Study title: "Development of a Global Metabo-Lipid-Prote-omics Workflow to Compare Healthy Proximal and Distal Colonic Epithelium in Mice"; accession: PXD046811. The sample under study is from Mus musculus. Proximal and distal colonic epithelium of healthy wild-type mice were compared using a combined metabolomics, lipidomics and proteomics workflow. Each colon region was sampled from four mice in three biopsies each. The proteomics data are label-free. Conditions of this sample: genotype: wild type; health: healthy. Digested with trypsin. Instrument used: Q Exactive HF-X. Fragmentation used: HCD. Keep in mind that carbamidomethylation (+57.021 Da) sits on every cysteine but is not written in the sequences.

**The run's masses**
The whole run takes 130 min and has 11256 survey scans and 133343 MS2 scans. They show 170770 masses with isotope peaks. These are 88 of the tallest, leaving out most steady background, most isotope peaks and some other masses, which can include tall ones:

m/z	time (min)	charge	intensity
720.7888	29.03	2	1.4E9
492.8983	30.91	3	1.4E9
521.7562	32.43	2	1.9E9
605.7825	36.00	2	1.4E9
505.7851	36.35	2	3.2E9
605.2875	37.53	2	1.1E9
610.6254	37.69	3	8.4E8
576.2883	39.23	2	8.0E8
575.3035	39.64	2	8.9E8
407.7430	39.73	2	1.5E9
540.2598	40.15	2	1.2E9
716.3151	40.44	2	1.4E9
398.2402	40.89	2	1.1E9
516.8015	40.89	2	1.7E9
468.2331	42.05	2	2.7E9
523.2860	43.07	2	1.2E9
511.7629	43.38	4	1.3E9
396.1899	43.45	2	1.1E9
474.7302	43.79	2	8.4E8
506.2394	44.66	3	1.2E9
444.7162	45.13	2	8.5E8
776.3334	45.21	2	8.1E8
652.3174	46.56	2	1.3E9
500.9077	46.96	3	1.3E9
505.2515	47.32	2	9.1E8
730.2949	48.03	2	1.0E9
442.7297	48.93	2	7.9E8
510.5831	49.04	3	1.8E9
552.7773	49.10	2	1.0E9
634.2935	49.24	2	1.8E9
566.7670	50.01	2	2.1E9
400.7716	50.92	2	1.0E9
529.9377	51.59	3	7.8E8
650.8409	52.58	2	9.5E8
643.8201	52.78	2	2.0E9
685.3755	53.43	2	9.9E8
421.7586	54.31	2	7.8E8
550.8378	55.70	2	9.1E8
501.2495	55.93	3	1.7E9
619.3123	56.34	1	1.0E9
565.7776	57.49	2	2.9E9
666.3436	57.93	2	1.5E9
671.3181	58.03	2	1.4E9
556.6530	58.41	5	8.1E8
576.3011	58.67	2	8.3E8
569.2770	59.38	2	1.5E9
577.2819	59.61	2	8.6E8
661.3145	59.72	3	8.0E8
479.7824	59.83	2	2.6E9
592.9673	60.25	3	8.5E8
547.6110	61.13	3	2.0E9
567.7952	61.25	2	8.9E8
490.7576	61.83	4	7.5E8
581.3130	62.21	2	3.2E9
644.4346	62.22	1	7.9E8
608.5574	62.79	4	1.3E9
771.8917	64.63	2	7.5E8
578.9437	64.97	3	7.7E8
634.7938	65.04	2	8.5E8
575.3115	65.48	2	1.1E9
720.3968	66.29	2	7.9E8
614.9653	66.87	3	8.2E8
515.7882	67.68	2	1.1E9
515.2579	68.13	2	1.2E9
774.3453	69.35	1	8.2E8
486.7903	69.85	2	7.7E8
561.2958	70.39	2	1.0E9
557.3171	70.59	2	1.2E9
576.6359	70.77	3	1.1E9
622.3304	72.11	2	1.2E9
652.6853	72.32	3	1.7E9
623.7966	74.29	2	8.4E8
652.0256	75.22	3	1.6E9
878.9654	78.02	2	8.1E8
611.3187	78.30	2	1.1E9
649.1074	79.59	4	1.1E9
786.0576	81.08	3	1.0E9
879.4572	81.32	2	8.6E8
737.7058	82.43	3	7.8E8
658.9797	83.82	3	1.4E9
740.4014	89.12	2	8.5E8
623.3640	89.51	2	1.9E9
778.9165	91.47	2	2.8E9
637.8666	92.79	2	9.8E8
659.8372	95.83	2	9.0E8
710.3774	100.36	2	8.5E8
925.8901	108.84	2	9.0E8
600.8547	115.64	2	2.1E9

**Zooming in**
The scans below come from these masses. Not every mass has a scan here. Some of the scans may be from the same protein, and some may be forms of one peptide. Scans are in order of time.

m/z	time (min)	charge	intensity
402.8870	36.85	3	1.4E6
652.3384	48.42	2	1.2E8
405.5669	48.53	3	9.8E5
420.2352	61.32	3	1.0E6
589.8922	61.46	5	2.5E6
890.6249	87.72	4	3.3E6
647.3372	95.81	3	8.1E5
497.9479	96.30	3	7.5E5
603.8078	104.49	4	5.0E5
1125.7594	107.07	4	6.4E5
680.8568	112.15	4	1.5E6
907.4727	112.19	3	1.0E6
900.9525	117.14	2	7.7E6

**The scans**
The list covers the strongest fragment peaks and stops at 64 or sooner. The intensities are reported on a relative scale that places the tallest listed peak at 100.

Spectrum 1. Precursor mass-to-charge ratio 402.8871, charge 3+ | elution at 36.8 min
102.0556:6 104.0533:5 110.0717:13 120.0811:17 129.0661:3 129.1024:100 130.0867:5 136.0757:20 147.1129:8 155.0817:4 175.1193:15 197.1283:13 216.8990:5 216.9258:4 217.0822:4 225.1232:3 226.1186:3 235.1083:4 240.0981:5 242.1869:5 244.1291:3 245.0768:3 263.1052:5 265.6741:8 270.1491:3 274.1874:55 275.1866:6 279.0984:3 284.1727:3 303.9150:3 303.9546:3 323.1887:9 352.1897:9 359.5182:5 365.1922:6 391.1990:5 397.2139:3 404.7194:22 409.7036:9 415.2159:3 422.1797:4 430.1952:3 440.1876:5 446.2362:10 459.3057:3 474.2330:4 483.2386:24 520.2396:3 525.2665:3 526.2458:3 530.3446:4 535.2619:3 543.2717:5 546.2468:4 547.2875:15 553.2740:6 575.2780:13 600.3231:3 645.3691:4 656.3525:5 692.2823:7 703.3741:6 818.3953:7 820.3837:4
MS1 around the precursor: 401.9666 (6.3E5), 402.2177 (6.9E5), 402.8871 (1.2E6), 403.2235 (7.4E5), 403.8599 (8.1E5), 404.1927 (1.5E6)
Matches:
1) LKFDKEGDVR, probability 99%
Source protein: Serine/threonine-protein phosphatase 4 regulatory subunit 2 (Ppp4r2, Q0VGB7)
Peak identities: y1 (175.12), y2 (274.19), y4 (446.24), y5 (575.28), y6 (703.37), y6^2+ (352.19), y7 (818.40), y7^2+ (409.70), y8^2+ (483.24), y9^2+ (547.29), y9^3+ (365.19), b2 (242.19), y8-H2O^2+ (474.23), b4-NH3^2+ (244.13), parent-NH3^3+ (397.21), internal KFD (391.20), internal DKEG (430.20), internal FDKE (520.24), imm. E (102.06), imm. F (120.08)

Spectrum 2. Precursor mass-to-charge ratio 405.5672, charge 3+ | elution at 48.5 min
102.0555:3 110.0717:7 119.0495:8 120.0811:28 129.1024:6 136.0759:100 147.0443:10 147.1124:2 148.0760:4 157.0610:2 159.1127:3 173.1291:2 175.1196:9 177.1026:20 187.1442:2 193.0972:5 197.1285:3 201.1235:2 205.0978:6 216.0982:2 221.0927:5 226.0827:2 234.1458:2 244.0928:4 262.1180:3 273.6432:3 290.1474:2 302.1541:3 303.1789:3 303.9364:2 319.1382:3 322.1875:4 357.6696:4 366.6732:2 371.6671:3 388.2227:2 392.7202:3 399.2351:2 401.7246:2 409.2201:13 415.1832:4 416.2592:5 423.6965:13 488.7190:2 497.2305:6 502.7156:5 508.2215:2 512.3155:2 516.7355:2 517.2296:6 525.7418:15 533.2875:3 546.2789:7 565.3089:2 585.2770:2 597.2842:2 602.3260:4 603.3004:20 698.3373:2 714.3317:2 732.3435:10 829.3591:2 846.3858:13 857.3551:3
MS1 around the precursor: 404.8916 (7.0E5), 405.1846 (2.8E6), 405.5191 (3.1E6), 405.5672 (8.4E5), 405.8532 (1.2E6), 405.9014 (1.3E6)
Matches:
1) LRELTGELQR, probability 90%
Source protein: E3 ubiquitin-protein ligase TRIM32 (Trim32, Q8CH72)
Peak identities: y1 (175.12), y2 (303.18), y3 (416.26), y5 (602.33), b3 (399.24), b4 (512.32), imm. E (102.06)
Likely also present: YGFNEGHSFR, charge 3, m/z 405.18; its peaks: b2 (221.09), y2 (322.19), y3 (409.22), y4 (546.28), y5 (603.30), y6 (732.34), y7 (846.39)

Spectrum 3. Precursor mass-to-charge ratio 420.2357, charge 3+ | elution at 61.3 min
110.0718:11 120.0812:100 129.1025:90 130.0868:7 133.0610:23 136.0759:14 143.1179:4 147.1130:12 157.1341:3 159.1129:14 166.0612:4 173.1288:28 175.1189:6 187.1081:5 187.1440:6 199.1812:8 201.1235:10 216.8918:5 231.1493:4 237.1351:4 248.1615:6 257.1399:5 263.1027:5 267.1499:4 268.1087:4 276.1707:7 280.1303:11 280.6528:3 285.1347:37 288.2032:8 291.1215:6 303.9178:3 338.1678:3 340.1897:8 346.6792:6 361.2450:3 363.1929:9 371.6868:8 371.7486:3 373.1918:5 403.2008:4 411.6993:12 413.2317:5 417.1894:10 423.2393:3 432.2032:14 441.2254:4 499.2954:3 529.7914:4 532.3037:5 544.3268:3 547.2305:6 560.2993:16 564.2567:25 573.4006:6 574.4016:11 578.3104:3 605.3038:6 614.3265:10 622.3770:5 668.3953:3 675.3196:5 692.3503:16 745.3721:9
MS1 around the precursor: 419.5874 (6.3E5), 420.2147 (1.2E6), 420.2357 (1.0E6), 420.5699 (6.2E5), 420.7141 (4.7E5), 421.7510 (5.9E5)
Matches:
1) SLLSLPEKEDK, probability 25%
Source protein: Cell division cycle and apoptosis regulator protein 1 (Ccar1, Q8CH18), if the peptide is right
Peak identities: y1 (147.11), y6 (745.37), y6^2+ (373.19), y9^2+ (529.79), b2 (201.12), y1-H2O (129.10), y1-NH3 (130.09), a2 (173.13)

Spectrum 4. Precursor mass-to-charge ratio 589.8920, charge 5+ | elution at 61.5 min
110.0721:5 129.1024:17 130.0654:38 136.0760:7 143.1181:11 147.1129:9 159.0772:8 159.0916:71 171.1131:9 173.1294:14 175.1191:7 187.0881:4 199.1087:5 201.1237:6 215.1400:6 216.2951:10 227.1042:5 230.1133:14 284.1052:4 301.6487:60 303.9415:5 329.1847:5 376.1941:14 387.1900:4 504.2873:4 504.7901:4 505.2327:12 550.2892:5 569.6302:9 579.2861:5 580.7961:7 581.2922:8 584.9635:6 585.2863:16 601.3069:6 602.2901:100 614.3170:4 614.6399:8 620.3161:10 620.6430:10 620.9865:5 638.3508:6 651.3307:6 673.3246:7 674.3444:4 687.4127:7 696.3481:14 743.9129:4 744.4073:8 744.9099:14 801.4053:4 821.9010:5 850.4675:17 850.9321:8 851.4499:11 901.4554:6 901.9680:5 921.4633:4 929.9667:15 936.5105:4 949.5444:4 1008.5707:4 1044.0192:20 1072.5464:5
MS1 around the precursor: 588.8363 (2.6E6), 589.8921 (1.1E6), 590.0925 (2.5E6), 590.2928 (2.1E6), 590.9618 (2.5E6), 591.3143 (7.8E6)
Matches:
1) WNKVHELKEHN[+0.9840]GQVTGIDWAPESNR, probability 75%
Source protein: Actin-related protein 2/3 complex subunit 1B (Arpc1b, Q9WV32), if the peptide is right
Peak identities: y1 (175.12), y3 (376.19), y4 (505.23), y5 (602.29), y5^2+ (301.65), y6 (673.32), b13^2+ (801.41), b14^2+ (850.93), b15^2+ (901.46), b15^3+ (601.31), b16^2+ (929.97), b16^3+ (620.32), b18^2+ (1044.02), b18^3+ (696.35), b2-NH3 (284.11), b16-NH3^2+ (921.46), internal GI-CO (143.12), internal TG (159.08), internal GI (171.11), internal VT-CO (173.13), internal PE-CO (199.11), internal VT (201.12), internal PE (227.10), internal QVT (329.18), internal TGID (387.19), imm. H (110.07), imm. W (159.09)

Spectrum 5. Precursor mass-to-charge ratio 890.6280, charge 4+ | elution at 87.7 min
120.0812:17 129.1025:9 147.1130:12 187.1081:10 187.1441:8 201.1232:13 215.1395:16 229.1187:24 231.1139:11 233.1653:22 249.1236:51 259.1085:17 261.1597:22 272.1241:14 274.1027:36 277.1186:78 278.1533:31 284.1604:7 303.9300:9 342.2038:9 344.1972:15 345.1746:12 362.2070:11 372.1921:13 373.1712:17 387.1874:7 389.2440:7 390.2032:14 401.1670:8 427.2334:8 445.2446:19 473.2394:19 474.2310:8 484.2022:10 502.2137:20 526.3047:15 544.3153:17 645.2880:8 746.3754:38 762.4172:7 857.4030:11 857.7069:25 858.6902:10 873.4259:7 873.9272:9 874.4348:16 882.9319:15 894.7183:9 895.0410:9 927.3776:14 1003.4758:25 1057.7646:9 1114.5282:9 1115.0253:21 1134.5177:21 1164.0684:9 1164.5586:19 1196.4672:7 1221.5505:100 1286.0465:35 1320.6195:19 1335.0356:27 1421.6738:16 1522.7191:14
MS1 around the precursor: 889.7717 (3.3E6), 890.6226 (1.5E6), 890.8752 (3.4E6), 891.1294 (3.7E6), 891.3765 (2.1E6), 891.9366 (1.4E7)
Matches:
1) EFITGDVEPTDAES[+79.9663]AWHSENEEEDKLAGDMK, probability 25%
2) EFITGDVEPTDAESAWHS[+79.9663]ENEEEDKLAGDMK, probability 20%
The peaks do not settle the modification site.
Source protein: Nucleosome assembly protein 1-like 4 (Nap1l4, Q78ZA7), if the peptide is right
Peak identities for the leading candidate: y1 (147.11), y2 (278.15), y7 (762.42), y23^2+ (1335.04), b2 (277.12), b3 (390.20), y1-H2O (129.10), y23-H3PO4^2+ (1286.05), b2-H2O (259.11), b3-H2O (372.19), b4-H2O (473.24), b6-H2O (645.29), a2 (249.12), a3 (362.21), internal GDV (272.12), internal TGD (274.10), internal EDK (373.17), internal ITGD (387.19), internal GDVE (401.17), internal EEDK (502.21), imm. F (120.08)

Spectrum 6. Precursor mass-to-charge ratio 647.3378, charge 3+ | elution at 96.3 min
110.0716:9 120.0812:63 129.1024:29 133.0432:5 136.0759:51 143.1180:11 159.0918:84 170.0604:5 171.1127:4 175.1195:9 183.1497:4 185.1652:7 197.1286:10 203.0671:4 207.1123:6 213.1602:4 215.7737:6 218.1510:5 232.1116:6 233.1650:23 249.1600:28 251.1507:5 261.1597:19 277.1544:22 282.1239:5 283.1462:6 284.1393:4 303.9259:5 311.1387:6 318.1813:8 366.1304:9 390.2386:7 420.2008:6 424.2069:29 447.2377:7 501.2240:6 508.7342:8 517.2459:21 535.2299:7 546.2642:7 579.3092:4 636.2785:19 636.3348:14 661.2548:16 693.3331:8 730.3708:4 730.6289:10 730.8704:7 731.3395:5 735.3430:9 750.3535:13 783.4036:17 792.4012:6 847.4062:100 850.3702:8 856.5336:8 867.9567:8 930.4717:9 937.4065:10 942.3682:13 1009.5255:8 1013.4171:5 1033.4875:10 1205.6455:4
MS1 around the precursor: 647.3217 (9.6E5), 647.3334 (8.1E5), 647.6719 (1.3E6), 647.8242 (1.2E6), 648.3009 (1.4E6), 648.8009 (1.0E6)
Matches:
1) GLFIKPTVFSDVTDNMR, probability 99%
Source protein: Retinaldehyde dehydrogenase 3 (Aldh1a3, Q9JHW9)
Peak identities: y1 (175.12), y3 (420.20), y4 (535.23), y5 (636.28), y6 (735.34), y7 (850.37), y8 (937.41), b2 (171.11), b3 (318.18), b8 (856.53), b11 (1205.65), a2 (143.12), imm. F (120.08)
Likely also present: FLWPGFGENAR, charge 2, m/z 647.32; its peaks: b2 (261.16), b3 (447.24), y5 (546.26), y6 (693.33), y7 (750.35), y8 (847.41), y9 (1033.49)

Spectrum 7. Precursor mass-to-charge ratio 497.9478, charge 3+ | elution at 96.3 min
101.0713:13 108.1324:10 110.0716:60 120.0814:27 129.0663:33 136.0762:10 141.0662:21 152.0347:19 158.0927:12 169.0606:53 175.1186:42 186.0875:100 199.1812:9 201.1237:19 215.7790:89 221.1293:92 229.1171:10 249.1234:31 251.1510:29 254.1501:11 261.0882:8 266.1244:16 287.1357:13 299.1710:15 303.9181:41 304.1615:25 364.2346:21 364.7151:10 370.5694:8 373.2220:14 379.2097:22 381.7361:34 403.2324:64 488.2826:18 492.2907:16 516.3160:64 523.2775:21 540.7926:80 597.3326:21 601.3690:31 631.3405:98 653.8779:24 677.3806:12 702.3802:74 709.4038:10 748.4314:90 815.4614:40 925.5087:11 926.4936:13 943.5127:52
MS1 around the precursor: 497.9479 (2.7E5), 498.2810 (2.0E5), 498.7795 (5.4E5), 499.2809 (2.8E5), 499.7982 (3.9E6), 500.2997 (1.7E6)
Matches:
1) GQLLHQLADLVER, probability 99%
Source protein: Retinaldehyde dehydrogenase 3 (Aldh1a3, Q9JHW9)
Peak identities: y1 (175.12), y2 (304.16), y3 (403.23), y4 (516.32), y5 (631.34), y6 (702.38), y7 (815.46), y8 (943.51), y9^2+ (540.79), y10^2+ (597.33), y11^2+ (653.88), b2 (186.09), b3 (299.17), y2-NH3 (287.14), y8-H2O (925.51), y8-NH3 (926.49), b2-NH3 (169.06), a2 (158.09), internal DL-CO (201.12), internal DL (229.12), internal LH (251.15), internal HQ (266.12), internal LLH (364.23), internal LHQ (379.21), internal QLLH (492.29), imm. Q (101.07), imm. H (110.07)

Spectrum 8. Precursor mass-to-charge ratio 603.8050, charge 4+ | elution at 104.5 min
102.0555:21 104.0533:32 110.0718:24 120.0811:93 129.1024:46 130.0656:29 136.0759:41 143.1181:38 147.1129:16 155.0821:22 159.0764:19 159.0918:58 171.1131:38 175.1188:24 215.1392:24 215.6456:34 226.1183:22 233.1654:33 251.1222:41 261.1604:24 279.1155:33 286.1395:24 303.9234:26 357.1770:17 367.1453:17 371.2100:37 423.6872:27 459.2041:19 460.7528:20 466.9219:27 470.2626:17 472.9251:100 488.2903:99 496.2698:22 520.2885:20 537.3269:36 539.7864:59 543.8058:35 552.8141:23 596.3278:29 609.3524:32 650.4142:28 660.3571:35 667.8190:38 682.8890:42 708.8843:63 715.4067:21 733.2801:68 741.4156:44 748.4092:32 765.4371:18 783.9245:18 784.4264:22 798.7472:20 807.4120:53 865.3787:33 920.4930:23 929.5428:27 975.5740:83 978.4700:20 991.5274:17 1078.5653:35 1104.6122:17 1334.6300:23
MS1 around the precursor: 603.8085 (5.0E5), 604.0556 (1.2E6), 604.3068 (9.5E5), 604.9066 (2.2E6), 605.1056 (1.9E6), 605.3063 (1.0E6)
Matches:
1) CTSSPAEIAMFLEPLDLPHKR, probability 99%
Source protein: Sentrin-specific protease 8 (Senp8, Q9D2Z4)
Peak identities: y1 (175.12), y4 (537.33), y5 (650.41), y6 (765.44), y8 (975.57), y8^2+ (488.29), y9 (1104.61), y9^2+ (552.81), y10^2+ (609.35), y11^2+ (682.89), y12^2+ (748.41), y13^2+ (783.92), b7 (733.28), y9-H2O^2+ (543.81), imm. E (102.06), imm. M (104.05), imm. H (110.07), imm. F (120.08), y13^2+ 13C (784.43)

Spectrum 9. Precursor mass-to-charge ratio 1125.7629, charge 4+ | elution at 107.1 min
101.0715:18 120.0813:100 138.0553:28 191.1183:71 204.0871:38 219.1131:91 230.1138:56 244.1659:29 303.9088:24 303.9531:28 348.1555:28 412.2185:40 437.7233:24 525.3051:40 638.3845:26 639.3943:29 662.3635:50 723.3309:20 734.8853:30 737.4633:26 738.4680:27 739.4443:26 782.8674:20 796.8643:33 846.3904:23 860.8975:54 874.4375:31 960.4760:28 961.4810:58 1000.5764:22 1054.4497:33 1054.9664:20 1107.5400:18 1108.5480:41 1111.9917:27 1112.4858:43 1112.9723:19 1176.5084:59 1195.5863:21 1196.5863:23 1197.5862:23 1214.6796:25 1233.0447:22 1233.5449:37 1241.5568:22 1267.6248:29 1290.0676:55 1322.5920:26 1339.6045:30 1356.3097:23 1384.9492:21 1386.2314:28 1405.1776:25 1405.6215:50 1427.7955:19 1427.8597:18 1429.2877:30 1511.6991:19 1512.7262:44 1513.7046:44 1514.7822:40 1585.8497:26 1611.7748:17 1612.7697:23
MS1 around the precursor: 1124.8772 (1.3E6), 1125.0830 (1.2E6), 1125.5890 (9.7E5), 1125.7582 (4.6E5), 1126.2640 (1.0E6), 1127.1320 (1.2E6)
Matches:
1) FAESTEISELSHNFVMVNLEDEEEPRDEDFSPDGGYIPR, probability 90%
Source protein: Thioredoxin domain-containing protein 12 (Txndc12, Q9CQU0)
Peak identities: y6 (662.36), y8 (874.44), y8^2+ (437.72), y9 (961.48), y10 (1108.55), y15^2+ (860.90), y18^2+ (1054.45), y19^2+ (1111.99), y20^2+ (1176.51), y21^2+ (1233.04), y22^2+ (1290.07), y23^2+ (1339.60), y32^3+ (1241.56), y36^3+ (1384.95), b2 (219.11), b3 (348.16), b10 (1107.54), b13^2+ (723.33), b14^2+ (796.86), b15^2+ (846.39), a2 (191.12), imm. F (120.08), y19^2+ 13C (1112.49), y21^2+ 13C (1233.54)

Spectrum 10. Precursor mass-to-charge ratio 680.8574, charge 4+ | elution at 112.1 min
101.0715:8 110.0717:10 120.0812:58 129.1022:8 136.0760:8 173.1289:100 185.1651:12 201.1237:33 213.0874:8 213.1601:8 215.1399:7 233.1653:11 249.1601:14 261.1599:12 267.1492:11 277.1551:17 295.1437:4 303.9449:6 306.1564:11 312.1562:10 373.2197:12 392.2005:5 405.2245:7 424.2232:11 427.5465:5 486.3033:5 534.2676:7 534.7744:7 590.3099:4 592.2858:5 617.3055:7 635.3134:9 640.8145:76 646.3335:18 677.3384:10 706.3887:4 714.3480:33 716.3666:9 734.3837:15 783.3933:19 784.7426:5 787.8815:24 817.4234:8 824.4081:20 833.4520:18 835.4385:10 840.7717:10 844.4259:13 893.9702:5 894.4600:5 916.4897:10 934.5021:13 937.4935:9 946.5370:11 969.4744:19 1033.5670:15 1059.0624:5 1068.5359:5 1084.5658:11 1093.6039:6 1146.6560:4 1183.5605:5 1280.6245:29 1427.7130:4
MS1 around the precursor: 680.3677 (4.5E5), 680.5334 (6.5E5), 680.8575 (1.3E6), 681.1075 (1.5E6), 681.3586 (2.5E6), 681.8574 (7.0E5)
Matches:
1) TVPAHVETVVLFFPDVWHCLPTR, probability 98%
Source protein: Cell division cycle and apoptosis regulator protein 1 (Ccar1, Q8CH18)
Peak identities: y3 (373.22), y4 (486.30), y5 (646.33), y6 (783.39), y6^2+ (392.20), y7 (969.47), y8 (1068.54), y8^2+ (534.77), y9 (1183.56), y9^2+ (592.29), y10 (1280.62), y10^2+ (640.81), y10^3+ (427.55), y11^2+ (714.35), y12^2+ (787.88), y13^2+ (844.43), y14^2+ (893.97), y19^3+ (784.74), y21^3+ (840.77), b2 (201.12), b7 (734.38), b8 (835.44), b9 (934.50), b10 (1033.57), b11 (1146.66), b7-H2O (716.37), b8-H2O (817.42), b9-H2O (916.49), a2 (173.13), a7 (706.39), internal VL-CO (185.17), internal PD (213.09), internal VL (213.16), internal LF-CO (233.17), internal LF (261.16), internal FF-CO (267.15), internal FF (295.14), internal PAH (306.16), internal PDV (312.16), internal VPAH (405.22), internal PAHVE (534.27), internal PAHVET (635.31), imm. H (110.07), imm. F (120.08)
Likely also present: YLFIFSVANMR, charge 2, m/z 680.86; its peaks: b2 (277.16), b3 (424.22), y5 (590.31), y6 (677.34), y7 (824.41), y8 (937.49), y9 (1084.57)

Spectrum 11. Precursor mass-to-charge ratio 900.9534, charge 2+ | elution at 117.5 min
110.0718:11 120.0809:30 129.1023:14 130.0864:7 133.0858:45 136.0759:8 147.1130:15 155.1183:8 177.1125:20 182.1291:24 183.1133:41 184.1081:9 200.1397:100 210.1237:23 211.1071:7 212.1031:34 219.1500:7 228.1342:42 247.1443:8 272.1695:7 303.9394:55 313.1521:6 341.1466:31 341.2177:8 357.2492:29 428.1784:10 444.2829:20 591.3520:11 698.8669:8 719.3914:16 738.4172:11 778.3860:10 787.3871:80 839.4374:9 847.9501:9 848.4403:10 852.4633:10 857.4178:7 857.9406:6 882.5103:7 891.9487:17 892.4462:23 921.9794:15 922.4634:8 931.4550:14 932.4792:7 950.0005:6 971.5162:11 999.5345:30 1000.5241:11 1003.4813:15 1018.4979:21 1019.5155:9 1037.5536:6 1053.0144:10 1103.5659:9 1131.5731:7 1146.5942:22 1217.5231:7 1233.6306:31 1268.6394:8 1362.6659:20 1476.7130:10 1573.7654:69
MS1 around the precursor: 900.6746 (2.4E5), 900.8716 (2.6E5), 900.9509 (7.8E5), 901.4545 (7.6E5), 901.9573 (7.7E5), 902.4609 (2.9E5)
Matches:
1) QVPNESFFNFFSPLK, probability 99%
Source protein: Nucleosome assembly protein 1-like 4 (Nap1l4, Q78ZA7)
Peak identities: y1 (147.11), y3 (357.25), y4 (444.28), y5 (591.35), y6 (738.42), y7 (852.46), y8 (999.53), y9 (1146.59), y10 (1233.63), y11 (1362.67), y12 (1476.71), y13 (1573.77), y13^2+ (787.39), b2 (228.13), y1-H2O (129.10), y1-NH3 (130.09), y13-H2O^2+ (778.39), b2-H2O (210.12), b2-NH3 (211.11), a2 (200.14), parent-H2O^2+ (891.95), parent-NH3^2+ (892.45), internal PN-CO (184.11), internal PN (212.10), internal PNE (341.15), internal PNES (428.18), imm. F (120.08)

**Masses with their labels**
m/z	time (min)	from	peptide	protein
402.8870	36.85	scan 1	LKFDKEGDVR	Ppp4r2
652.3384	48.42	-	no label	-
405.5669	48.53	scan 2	LRELTGELQR	Trim32
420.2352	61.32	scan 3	SLLSLPEKEDK (only a guess)	Ccar1, if the peptide is right
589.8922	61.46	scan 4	WNKVHELKEHN[+0.9840]GQVTGIDWAPESNR (uncertain)	Arpc1b, if the peptide is right
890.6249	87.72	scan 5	EFITGDVEPTDAES[+79.9663]AWHSENEEEDKLAGDMK (only a guess)	Nap1l4, if the peptide is right
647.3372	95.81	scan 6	GLFIKPTVFSDVTDNMR	Aldh1a3
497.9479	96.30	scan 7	GQLLHQLADLVER	Aldh1a3
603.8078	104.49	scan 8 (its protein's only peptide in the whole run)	CTSSPAEIAMFLEPLDLPHKR	Senp8 (rests on one peptide)
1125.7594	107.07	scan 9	FAESTEISELSHNFVMVNLEDEEEPRDEDFSPDGGYIPR	Txndc12
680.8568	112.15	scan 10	TVPAHVETVVLFFPDVWHCLPTR	Ccar1
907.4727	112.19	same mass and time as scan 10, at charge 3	TVPAHVETVVLFFPDVWHCLPTR	Ccar1
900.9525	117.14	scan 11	QVPNESFFNFFSPLK	Nap1l4

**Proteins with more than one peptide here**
- Scans 6 and 7: 2 peptides of Retinaldehyde dehydrogenase 3 (Aldh1a3, Q9JHW9). These scans cover residues 97-109 and 390-406 of its 512 residues.